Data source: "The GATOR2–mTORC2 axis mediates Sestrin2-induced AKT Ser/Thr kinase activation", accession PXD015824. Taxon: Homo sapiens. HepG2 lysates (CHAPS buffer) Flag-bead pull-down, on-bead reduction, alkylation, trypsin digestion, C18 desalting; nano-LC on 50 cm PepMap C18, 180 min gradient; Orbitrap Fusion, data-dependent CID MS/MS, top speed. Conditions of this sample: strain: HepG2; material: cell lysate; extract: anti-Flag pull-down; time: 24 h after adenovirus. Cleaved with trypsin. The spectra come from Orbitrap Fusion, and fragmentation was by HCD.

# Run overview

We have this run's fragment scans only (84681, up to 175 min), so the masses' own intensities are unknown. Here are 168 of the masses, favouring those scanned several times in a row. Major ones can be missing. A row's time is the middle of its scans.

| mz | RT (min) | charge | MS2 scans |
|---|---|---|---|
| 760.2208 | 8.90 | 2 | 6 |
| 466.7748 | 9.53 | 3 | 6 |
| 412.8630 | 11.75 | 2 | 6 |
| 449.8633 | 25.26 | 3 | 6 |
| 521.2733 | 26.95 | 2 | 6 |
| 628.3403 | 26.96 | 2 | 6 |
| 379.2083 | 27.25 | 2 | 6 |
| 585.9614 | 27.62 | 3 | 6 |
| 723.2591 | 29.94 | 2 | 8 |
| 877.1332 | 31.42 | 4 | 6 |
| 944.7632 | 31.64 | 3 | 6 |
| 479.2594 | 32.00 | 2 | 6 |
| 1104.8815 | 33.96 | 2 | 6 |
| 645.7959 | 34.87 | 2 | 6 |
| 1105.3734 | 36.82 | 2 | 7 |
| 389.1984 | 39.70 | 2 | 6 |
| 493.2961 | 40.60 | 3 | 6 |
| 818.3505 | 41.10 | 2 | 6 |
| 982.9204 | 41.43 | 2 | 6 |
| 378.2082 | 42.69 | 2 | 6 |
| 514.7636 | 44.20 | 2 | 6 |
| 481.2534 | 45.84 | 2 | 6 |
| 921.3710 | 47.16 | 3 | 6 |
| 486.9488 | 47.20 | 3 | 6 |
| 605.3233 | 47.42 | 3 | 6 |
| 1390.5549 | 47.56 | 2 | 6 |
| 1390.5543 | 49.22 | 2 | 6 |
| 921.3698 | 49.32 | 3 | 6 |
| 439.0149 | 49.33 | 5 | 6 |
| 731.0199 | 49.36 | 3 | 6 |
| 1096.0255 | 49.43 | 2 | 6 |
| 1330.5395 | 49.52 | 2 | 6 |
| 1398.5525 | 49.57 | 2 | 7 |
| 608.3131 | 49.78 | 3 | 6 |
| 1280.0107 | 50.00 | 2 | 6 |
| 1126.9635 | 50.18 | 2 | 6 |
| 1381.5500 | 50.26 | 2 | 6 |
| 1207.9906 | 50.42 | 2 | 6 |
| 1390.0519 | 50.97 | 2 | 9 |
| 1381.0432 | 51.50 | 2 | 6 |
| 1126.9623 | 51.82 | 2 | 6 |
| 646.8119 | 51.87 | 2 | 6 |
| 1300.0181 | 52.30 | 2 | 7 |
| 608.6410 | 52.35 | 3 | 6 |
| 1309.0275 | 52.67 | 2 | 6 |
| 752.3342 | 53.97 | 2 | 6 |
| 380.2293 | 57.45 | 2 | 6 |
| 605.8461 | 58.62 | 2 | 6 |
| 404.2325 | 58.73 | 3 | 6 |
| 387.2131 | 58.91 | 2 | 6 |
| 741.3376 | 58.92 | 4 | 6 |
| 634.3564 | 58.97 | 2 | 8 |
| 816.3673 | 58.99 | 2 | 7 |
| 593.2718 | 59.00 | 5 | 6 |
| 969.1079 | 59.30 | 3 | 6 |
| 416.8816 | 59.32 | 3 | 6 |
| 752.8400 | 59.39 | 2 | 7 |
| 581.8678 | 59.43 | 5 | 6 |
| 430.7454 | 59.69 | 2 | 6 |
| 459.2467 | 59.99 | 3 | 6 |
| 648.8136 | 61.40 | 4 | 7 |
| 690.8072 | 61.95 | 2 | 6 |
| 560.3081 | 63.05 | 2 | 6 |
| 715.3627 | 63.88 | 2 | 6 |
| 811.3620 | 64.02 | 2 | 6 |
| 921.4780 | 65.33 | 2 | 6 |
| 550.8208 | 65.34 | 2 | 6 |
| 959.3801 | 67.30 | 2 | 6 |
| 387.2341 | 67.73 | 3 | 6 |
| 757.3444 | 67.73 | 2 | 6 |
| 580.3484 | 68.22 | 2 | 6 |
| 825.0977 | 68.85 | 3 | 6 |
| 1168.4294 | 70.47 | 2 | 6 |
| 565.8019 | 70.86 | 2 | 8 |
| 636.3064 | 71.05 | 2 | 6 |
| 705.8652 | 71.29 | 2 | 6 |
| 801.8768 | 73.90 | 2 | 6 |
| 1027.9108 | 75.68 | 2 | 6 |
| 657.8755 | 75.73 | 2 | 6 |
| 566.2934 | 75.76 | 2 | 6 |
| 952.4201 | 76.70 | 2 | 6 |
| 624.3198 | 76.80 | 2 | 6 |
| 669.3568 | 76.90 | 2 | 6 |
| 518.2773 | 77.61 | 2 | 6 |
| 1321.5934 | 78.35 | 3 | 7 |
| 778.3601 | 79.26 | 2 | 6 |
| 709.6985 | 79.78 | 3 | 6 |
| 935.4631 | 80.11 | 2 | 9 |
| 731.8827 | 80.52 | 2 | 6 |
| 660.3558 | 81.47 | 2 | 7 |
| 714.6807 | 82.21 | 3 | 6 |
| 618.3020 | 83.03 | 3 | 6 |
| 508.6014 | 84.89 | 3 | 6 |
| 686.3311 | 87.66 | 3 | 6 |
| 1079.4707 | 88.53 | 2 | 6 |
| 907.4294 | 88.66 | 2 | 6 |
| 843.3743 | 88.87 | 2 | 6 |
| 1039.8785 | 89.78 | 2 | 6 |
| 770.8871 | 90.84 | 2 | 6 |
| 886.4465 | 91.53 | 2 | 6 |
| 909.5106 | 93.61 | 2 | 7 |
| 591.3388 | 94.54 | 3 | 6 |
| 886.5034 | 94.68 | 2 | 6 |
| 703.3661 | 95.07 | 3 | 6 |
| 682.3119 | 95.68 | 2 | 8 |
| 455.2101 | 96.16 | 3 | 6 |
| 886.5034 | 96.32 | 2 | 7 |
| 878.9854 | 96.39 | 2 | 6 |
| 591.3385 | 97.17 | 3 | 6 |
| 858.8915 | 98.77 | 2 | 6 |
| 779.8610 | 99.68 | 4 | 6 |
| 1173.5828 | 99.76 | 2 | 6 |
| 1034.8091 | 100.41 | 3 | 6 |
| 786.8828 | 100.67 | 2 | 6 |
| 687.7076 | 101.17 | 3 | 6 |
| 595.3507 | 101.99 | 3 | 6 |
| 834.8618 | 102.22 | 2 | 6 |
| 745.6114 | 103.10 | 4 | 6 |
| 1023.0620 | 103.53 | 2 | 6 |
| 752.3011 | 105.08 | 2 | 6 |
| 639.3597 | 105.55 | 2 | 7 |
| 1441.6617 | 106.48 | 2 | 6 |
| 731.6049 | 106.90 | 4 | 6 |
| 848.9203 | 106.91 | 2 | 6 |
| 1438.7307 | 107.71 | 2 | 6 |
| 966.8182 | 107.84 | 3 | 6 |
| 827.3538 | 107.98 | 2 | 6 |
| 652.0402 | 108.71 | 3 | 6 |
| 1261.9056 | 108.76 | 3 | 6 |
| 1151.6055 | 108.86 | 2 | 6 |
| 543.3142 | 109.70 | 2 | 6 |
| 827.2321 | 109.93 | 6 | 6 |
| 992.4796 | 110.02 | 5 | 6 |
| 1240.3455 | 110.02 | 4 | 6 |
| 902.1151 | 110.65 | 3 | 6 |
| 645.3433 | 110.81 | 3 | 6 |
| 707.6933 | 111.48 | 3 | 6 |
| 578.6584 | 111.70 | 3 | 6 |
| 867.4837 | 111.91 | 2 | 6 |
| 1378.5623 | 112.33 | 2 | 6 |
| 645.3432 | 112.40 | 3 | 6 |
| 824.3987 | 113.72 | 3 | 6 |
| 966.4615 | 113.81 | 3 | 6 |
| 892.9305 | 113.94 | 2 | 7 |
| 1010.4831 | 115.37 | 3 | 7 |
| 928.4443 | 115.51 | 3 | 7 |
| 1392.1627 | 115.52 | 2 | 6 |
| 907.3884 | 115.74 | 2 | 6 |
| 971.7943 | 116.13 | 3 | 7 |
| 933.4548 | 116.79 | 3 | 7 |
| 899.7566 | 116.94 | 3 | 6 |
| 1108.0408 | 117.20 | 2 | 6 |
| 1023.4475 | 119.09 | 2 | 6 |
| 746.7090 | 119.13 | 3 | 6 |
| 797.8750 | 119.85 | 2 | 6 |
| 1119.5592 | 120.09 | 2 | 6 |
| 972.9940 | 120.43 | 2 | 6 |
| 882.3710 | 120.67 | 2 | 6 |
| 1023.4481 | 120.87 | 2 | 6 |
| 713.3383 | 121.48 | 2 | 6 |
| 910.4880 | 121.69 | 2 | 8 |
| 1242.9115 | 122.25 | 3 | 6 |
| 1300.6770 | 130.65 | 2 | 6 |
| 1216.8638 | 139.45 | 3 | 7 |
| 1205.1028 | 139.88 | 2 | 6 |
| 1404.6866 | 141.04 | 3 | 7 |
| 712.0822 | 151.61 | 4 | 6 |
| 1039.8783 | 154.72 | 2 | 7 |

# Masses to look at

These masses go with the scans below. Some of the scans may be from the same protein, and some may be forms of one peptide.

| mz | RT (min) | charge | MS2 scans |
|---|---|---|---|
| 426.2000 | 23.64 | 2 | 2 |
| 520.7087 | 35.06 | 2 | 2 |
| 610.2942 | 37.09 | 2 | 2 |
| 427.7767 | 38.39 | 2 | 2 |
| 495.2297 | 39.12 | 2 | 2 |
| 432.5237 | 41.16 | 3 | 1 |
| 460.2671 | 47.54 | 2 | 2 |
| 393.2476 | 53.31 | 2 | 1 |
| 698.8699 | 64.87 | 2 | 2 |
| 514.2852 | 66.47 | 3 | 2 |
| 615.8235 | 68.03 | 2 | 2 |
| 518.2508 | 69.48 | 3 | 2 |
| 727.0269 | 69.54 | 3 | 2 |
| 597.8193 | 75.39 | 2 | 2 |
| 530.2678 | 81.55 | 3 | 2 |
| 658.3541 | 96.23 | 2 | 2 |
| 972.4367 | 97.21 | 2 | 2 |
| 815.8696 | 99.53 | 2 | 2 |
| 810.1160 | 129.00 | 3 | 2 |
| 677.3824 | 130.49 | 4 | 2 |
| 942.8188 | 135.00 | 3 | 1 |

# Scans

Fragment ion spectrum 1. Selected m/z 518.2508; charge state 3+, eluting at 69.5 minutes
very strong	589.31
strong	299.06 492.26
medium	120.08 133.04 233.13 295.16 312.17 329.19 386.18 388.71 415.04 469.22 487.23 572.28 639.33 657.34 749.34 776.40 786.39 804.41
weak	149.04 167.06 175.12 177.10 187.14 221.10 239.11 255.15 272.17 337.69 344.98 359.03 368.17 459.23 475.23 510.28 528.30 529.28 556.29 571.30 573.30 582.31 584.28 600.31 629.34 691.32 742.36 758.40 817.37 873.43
Explained peaks:
- imm(F), 120.08
- imm(C(cam)), 133.04
- y(1), 175.12
- int. HT-H2O, 221.10
- int. HT, 239.11
- y(2)-NH3, 255.15
- y(2), 272.17
- y(5) 2+, 295.16
- y(3)-NH3, 312.17
- y(3), 329.19
- b(3)-H2O, 368.17
- b(3), 386.18
- a(4), 459.23
- b(4)-H2O, 469.22
- y(4)-NH3, 475.23
- b(4), 487.23
- y(4), 492.26
- y(5)-NH3, 572.28
- b(5)-H2O, 582.31
- y(10) 2+, 584.28
- y(5), 589.31
- b(5), 600.31
- a(6), 629.34
- b(6)-H2O, 639.33
- b(6), 657.34
- y(6), 749.34
- a(7), 776.40
- b(7)-H2O, 786.39
- b(7), 804.41
Sequence: TFHTIGFC(+57.02)PYGPR - 99%
From: mRNA decay activator protein ZFP36L1 (ZFP36L1, Q07352) (or a close relative)

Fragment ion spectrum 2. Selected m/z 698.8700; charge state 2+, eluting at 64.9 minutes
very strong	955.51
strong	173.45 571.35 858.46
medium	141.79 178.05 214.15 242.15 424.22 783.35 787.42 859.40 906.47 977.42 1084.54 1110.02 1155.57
Explained peaks:
- a(2), 214.15
- b(2), 242.15
- b(4)-H2O, 424.22
- y(5), 571.35
- y(7), 787.42
- y(8), 858.46
- y(9), 955.51
- y(10), 1084.54
- y(11), 1155.57
Sequence: QLAEPASEPDVLK - 99%
From: MAX gene-associated protein (MGA, Q8IWI9)

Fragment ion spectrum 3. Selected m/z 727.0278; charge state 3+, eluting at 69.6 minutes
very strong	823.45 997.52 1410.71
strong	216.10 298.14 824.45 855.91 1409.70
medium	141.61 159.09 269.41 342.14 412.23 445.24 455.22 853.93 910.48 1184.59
Explained peaks:
- b(2), 216.10
- int. PAE, 298.14
- b(4)-H2O, 342.14
- y(7) 2+, 412.23
- b(5)-H2O, 455.22
- y(7), 823.45
- y(16) 2+, 853.93
- y(8), 910.48
- y(9), 997.52
- y(13), 1409.70
- y(13) iso1, 1410.71
Sequence: NTSGLPAEPESVSSPPTLHMK - 90%
From: MAX gene-associated protein (MGA, Q8IWI9)

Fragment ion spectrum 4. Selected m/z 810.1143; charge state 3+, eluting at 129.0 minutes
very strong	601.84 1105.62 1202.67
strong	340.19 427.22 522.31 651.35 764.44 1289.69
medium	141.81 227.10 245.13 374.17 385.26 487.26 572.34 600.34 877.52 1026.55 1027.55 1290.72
Explained peaks:
- int. PE, 227.10
- b(2), 245.13
- int. PEL, 340.19
- b(3), 374.17
- y(3), 385.26
- int. PLSE, 427.22
- b(4), 487.26
- y(4), 522.31
- a(5), 572.34
- b(5), 600.34
- y(10) 2+, 601.84
- y(5), 651.35
- y(6), 764.44
- y(7), 877.52
- b(9), 1026.55
- b(9) iso1, 1027.55
- y(9), 1105.62
- y(10), 1202.67
- y(11), 1289.69
Sequence: FPELLPLSELSPPMLIEHPLR - 99%
From: E3 ubiquitin-protein ligase UBR2 (UBR2, Q8IWV8)

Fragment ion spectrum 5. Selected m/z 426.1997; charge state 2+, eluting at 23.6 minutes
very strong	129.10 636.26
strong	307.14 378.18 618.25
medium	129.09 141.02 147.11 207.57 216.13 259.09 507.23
Explained peaks:
- y(1)-H2O, 129.10
- y(1), 147.11
- b(2), 216.13
- int. EE, 259.09
- y(2), 307.14
- y(3), 378.18
- y(4), 507.23
- y(5)-H2O, 618.25
- y(5), 636.26
Sequence: SKEEAC(+57.02)K - 99%
From: Trifunctional purine biosynthetic protein adenosine-3 (GART, P22102)

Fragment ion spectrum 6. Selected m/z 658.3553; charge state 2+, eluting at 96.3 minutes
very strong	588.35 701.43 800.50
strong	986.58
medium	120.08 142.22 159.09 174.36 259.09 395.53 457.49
Explained peaks:
- imm(W), 159.09
- b(2), 259.09
- y(6), 588.35
- y(7), 701.43
- y(8), 800.50
- y(9), 986.58
Sequence: EEAWVIGSVVAR - 90%
From: Trifunctional purine biosynthetic protein adenosine-3 (GART, P22102)

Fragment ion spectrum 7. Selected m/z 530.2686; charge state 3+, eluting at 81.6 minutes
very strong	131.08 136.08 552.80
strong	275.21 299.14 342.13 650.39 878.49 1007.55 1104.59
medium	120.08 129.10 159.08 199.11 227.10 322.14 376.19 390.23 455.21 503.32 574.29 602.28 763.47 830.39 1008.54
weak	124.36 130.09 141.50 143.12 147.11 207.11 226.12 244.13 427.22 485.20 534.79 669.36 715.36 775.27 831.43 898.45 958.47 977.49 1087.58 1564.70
Explained peaks:
- imm(F), 120.08
- y(1)-H2O, 129.10
- y(1)-NH3, 130.09
- a(2), 131.08
- imm(Y), 136.08
- y(1), 147.11
- b(2), 159.08
- int. PE-CO, 199.11
- int. PE, 227.10
- int. DK, 244.13
- y(2), 275.21
- b(3), 322.14
- int. PED, 342.13
- int. DLF, 376.19
- y(3), 390.23
- int. PEDL, 455.21
- b(4), 485.20
- y(4), 503.32
- y(9) 2+, 552.80
- int. PEDLF, 602.28
- y(5), 650.39
- int. PEDLFI, 715.36
- y(6), 763.47
- y(7), 878.49
- y(8), 1007.55
- y(9)-NH3, 1087.58
- y(9), 1104.59
Sequence: SAYYPEDLFIDKK - 99%
From: Glypican-3 (GPC3, P51654)

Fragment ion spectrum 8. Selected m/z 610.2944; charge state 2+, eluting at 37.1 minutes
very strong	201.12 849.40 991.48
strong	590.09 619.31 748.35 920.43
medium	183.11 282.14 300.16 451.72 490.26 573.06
Explained peaks:
- a(2), 201.12
- b(3)-H2O, 282.14
- b(3), 300.16
- y(8)-H2O 2+, 451.72
- y(4), 490.26
- y(5), 619.31
- y(6), 748.35
- y(7), 849.40
- y(8), 920.43
- y(9), 991.48
Sequence: EVAATEEDVTR - 99%
From: LIM domain only protein 7 (LMO7, Q8WWI1)

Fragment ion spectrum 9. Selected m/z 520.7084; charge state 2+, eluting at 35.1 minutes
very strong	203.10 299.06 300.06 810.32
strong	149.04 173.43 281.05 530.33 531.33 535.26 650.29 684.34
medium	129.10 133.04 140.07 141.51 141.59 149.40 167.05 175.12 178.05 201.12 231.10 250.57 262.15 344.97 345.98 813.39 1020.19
Explained peaks:
- imm(C(cam)), 133.04
- y(1), 175.12
- a(2), 203.10
- b(2), 231.10
- y(2), 262.15
- y(4), 535.26
- y(5), 650.29
- y(6), 810.32
Sequence: TEC(+57.02)DSWSR - 99%
From: MAX gene-associated protein (MGA, Q8IWI9)

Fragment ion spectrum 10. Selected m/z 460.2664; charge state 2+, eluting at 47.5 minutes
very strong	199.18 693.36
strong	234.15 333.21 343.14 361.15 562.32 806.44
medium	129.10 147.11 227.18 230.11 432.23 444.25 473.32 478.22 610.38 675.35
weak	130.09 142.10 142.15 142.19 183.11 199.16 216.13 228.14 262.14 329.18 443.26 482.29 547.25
Explained peaks:
- y(1)-H2O, 129.10
- y(1)-NH3, 130.09
- y(1), 147.11
- a(2), 199.18
- y(2)-H2O, 216.13
- b(2), 227.18
- int. QV, 228.14
- int. TQ, 230.11
- y(2), 234.15
- int. TQV, 329.18
- y(3), 333.21
- int. MTQ-H2O, 343.14
- int. MTQ, 361.15
- y(4)-H2O, 443.26
- y(4)-NH3, 444.25
- y(5), 562.32
- y(6)-H2O, 675.35
- y(6), 693.36
- y(7), 806.44
Sequence: LIMTQVSK - 99%
From: Glypican-3 (GPC3, P51654)

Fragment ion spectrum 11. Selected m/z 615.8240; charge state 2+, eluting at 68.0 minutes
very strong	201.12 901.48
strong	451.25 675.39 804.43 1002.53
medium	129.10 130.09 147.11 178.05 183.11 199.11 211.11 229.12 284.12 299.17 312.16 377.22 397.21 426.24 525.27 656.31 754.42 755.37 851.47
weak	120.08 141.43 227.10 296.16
Explained peaks:
- y(1)-H2O, 129.10
- y(1)-NH3, 130.09
- y(1), 147.11
- int. TP, 199.11
- a(2), 201.12
- b(2)-H2O, 211.11
- int. PE, 227.10
- b(2), 229.12
- int. PEG, 284.12
- int. GLQ, 299.17
- b(3)-H2O, 312.16
- y(3), 377.22
- int. PEGL, 397.21
- y(8) 2+, 451.25
- int. PEGLQ, 525.27
- int. PEGLQM, 656.31
- y(6), 675.39
- y(7), 804.43
- y(8), 901.48
- y(9), 1002.53
Sequence: EVTPEGLQMVK - 99%
From: Bifunctional phosphoribosylaminoimidazole carboxylase/phosphoribosylaminoimidazole succinocarboxamide synthetase (PAICS, P22234)

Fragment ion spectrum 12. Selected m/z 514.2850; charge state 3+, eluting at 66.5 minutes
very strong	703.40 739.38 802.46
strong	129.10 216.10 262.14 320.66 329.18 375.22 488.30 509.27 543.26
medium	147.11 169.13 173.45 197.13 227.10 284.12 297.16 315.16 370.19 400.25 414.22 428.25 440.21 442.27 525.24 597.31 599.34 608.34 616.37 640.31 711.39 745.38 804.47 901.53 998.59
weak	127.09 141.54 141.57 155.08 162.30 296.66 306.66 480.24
Explained peaks:
- int. GP-CO, 127.09
- y(1)-H2O, 129.10
- y(1), 147.11
- int. GP, 155.08
- int. PV-CO, 169.13
- int. PV, 197.13
- int. SQ, 216.10
- int. PE, 227.10
- y(2), 262.14
- int. GPE, 284.12
- int. VSQ-H2O, 297.16
- int. VSQ, 315.16
- b(6) 2+, 320.66
- int. SQI, 329.18
- b(7) 2+, 370.19
- y(3), 375.22
- b(4), 414.22
- int. VSQI, 428.25
- y(8)-H2O 2+, 442.27
- y(4), 488.30
- b(5)-H2O, 525.24
- b(5), 543.26
- y(5)-NH3, 599.34
- y(5), 616.37
- b(6), 640.31
- y(6), 703.40
- a(7), 711.39
- b(7), 739.38
- y(7), 802.46
- y(8), 901.53
- y(9), 998.59
Sequence: MKGPEPVVSQIIDK - 99%
From: Glypican-3 (GPC3, P51654)

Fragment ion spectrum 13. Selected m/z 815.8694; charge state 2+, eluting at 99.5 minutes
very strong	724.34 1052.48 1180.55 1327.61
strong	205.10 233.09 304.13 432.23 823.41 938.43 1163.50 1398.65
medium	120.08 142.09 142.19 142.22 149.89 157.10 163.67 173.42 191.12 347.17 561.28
Explained peaks:
- imm(F), 120.08
- a(2), 205.10
- b(2), 233.09
- b(3), 304.13
- int. AFQ, 347.17
- y(3), 432.23
- y(4), 561.28
- y(5), 724.34
- y(6), 823.41
- y(7), 938.43
- y(8), 1052.48
- y(9)-NH3, 1163.50
- y(9), 1180.55
- y(10), 1327.61
- y(11), 1398.65
Sequence: TMAFQNDVYEWAR - 99%
From: Stearoyl-CoA desaturase (SCD, O00767)

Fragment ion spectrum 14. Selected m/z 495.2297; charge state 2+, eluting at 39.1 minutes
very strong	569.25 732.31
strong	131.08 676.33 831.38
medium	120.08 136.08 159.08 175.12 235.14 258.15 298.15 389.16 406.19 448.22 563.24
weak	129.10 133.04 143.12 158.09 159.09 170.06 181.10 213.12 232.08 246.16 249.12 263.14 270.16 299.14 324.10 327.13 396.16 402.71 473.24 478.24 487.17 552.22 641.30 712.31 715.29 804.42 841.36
Explained peaks:
- a(2), 131.08
- imm(C(cam)), 133.04
- imm(Y), 136.08
- y(1)-NH3, 158.09
- b(2), 159.08
- y(1), 175.12
- int. C(+57.02)A, 232.08
- int. VY-CO, 235.14
- y(2), 246.16
- b(3), 258.15
- int. VY, 263.14
- int. YY-CO, 299.14
- int. YC(+57.02), 324.10
- int. YY, 327.13
- y(3)-NH3, 389.16
- y(3), 406.19
- int. YYC(+57.02), 487.17
- y(4)-NH3, 552.22
- y(4), 569.25
- y(5)-NH3, 715.29
- y(5), 732.31
- y(6), 831.38
Sequence: SAVYYC(+57.02)AR - 99%

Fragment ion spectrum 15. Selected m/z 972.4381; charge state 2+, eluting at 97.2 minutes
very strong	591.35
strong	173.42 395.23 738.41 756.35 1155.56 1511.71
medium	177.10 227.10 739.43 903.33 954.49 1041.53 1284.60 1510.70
Explained peaks:
- a(2), 177.10
- int. PE, 227.10
- y(3), 395.23
- y(5), 591.35
- y(6), 738.41
- b(8), 903.33
- y(8), 954.49
- y(9), 1041.53
- y(10), 1155.56
- y(11), 1284.60
- y(13), 1510.70
Sequence: GFDNPEENSSEFPVTFK - 99%
From: MAX gene-associated protein (MGA, Q8IWI9)

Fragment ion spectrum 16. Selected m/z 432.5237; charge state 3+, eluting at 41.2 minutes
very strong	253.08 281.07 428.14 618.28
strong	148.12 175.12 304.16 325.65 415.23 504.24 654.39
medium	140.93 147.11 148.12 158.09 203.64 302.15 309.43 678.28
Explained peaks:
- y(1)-NH3, 158.09
- y(1), 175.12
- a(2), 253.08
- b(2), 281.07
- y(2), 304.16
- b(3), 428.14
- y(4), 504.24
- y(5), 618.28
- b(5), 678.28
Sequence: C(+39.99)HFIHNAEER - 75%
From: mRNA decay activator protein ZFP36L1 (ZFP36L1, Q07352), if the peptide is right

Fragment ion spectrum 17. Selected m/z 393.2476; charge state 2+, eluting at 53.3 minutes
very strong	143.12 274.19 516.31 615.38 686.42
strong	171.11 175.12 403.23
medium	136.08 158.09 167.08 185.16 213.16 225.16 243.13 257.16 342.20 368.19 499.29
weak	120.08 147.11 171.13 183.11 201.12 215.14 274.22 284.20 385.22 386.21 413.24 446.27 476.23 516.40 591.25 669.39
Explained peaks:
- a(2), 143.12
- y(1)-NH3, 158.09
- b(2), 171.11
- y(1), 175.12
- int. VL-CO, 185.16
- int. VL, 213.16
- int. LE-CO, 215.14
- int. LE, 243.13
- y(2)-NH3, 257.16
- y(2), 274.19
- int. AVL, 284.20
- int. VLE, 342.20
- y(3)-H2O, 385.22
- y(3)-NH3, 386.21
- y(3), 403.23
- int. AVLE, 413.24
- y(4)-NH3, 499.29
- y(4), 516.31
- y(5), 615.38
- y(6)-NH3, 669.39
- y(6), 686.42
Sequence: VAVLEVR - 99%
From: MAX gene-associated protein (MGA, Q8IWI9)

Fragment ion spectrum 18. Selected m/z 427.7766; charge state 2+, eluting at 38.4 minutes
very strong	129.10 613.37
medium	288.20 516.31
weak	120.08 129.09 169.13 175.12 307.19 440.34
Explained peaks:
- y(1), 175.12
- y(2), 288.20
- y(5) 2+, 307.19
- y(4), 516.31
- y(5), 613.37
Sequence: LKPVELR - 80%
From: DNA-dependent protein kinase catalytic subunit (PRKDC, P78527) (or a close relative), if the peptide is right

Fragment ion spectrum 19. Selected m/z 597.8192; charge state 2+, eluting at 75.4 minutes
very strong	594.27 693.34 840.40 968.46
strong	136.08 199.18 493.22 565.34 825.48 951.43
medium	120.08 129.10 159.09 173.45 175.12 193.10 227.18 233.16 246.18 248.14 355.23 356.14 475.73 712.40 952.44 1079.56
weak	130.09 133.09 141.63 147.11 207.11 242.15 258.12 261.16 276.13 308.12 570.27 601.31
Explained peaks:
- imm(F), 120.08
- y(1), 175.12
- a(2), 199.18
- b(2), 227.18
- int. LQ, 242.15
- int. QF-CO, 248.14
- int. QF, 276.13
- b(3), 355.23
- y(8)-H2O 2+, 475.73
- y(4), 493.22
- y(5), 594.27
- y(6), 693.34
- y(7), 840.40
- y(8)-NH3, 951.43
- y(8), 968.46
Sequence: LLQFVTGTC(+57.02)R - 99%
From: NEDD4-like E3 ubiquitin-protein ligase WWP2 (WWP2, O00308) (or a close relative)

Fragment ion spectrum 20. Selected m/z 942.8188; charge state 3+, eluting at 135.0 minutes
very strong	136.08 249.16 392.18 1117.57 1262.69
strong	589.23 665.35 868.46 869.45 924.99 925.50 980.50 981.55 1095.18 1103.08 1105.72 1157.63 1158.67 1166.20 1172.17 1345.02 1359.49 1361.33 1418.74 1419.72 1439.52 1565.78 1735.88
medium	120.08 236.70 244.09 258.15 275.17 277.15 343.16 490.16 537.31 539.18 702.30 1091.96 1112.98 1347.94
Explained peaks:
- imm(F), 120.08
- imm(Y), 136.08
- int. EN, 244.09
- a(2), 249.16
- y(2)-NH3, 258.15
- y(2), 275.17
- b(2), 277.15
- int. ENV, 343.16
- b(3), 392.18
- int. DMEN, 490.16
- y(4), 537.31
- int. YDME, 539.18
- y(5), 665.35
- y(15) 2+, 868.46
- y(16) 2+, 924.99
- y(8), 980.50
- y(17) 2+, 981.55
- y(9), 1117.57
- y(12), 1418.74
- y(13), 1565.78
- y(15), 1735.88
Sequence: IYDMENVLLGLFSTIHDSIQYVQK - 99%
From: Glypican-3 (GPC3, P51654)

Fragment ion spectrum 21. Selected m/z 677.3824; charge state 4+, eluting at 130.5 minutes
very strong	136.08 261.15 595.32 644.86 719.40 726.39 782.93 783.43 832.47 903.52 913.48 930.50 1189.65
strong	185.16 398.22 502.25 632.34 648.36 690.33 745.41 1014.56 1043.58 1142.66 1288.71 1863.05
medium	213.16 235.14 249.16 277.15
Explained peaks:
- imm(Y), 136.08
- int. LV-CO, 185.16
- int. LV, 213.16
- int. LY-CO, 249.16
- y(2), 261.15
- int. LY, 277.15
- y(3), 398.22
- int. HIHN, 502.25
- y(11) 2+, 595.32
- b(5), 632.34
- y(12) 2+, 644.86
- y(5), 648.36
- y(6), 719.40
- y(13) 2+, 726.39
- b(6), 745.41
- y(14) 2+, 782.93
- y(14) 2+ iso1, 783.43
- y(7), 832.47
- y(8), 903.52
- b(8)-NH3, 913.48
- b(8), 930.50
- b(9), 1043.58
- b(10), 1142.66
- y(11), 1189.65
- y(12), 1288.71
Sequence: YNLQLINALVLYVGTQAIAHIHNK - 95%
From: CCR4-NOT transcription complex subunit 1 (CNOT1, A5YKK6)

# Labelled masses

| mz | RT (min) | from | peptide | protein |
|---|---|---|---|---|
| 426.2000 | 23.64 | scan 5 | SKEEAC(+57.02)K | GART |
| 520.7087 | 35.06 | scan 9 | TEC(+57.02)DSWSR | MGA |
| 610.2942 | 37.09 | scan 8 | EVAATEEDVTR | LMO7 |
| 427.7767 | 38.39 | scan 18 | LKPVELR (uncertain) | PRKDC (or a close relative), if the peptide is right |
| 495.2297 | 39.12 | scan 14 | SAVYYC(+57.02)AR | - |
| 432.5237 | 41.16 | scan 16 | C(+39.99)HFIHNAEER (uncertain) | ZFP36L1, if the peptide is right |
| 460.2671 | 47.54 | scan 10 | LIMTQVSK | GPC3 |
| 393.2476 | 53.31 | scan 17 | VAVLEVR | MGA |
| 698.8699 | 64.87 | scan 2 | QLAEPASEPDVLK | MGA |
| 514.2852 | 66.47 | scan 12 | MKGPEPVVSQIIDK | GPC3 |
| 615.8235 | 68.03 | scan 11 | EVTPEGLQMVK | PAICS |
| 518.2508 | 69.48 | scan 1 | TFHTIGFC(+57.02)PYGPR | ZFP36L1 (or a close relative) |
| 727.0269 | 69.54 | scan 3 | NTSGLPAEPESVSSPPTLHMK | MGA |
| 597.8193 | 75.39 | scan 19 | LLQFVTGTC(+57.02)R | WWP2 (or a close relative) |
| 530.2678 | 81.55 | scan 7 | SAYYPEDLFIDKK | GPC3 |
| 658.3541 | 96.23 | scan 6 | EEAWVIGSVVAR | GART |
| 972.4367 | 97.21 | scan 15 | GFDNPEENSSEFPVTFK | MGA |
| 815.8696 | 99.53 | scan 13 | TMAFQNDVYEWAR | SCD |
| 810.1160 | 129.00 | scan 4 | FPELLPLSELSPPMLIEHPLR | UBR2 |
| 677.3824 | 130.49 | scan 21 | YNLQLINALVLYVGTQAIAHIHNK | CNOT1 |
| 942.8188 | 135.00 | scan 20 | IYDMENVLLGLFSTIHDSIQYVQK | GPC3 |

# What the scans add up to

- Scans 2, 3, 9, 15 and 17: 5 peptides of MAX gene-associated protein (MGA, Q8IWI9). These scans cover residues 2081-2087, 2119-2135, 2239-2246, 2915-2927 and 2950-2970 of its 3065 residues.
- Scans 5 and 6: 2 peptides of Trifunctional purine biosynthetic protein adenosine-3 (GART, P22102). These scans cover residues 163-169 and 758-769 of its 1010 residues.
- Scans 7, 10, 12 and 20: 4 peptides of Glypican-3 (GPC3, P51654). These scans cover residues 214-221, 313-336, 359-371 and 452-465 of its 580 residues.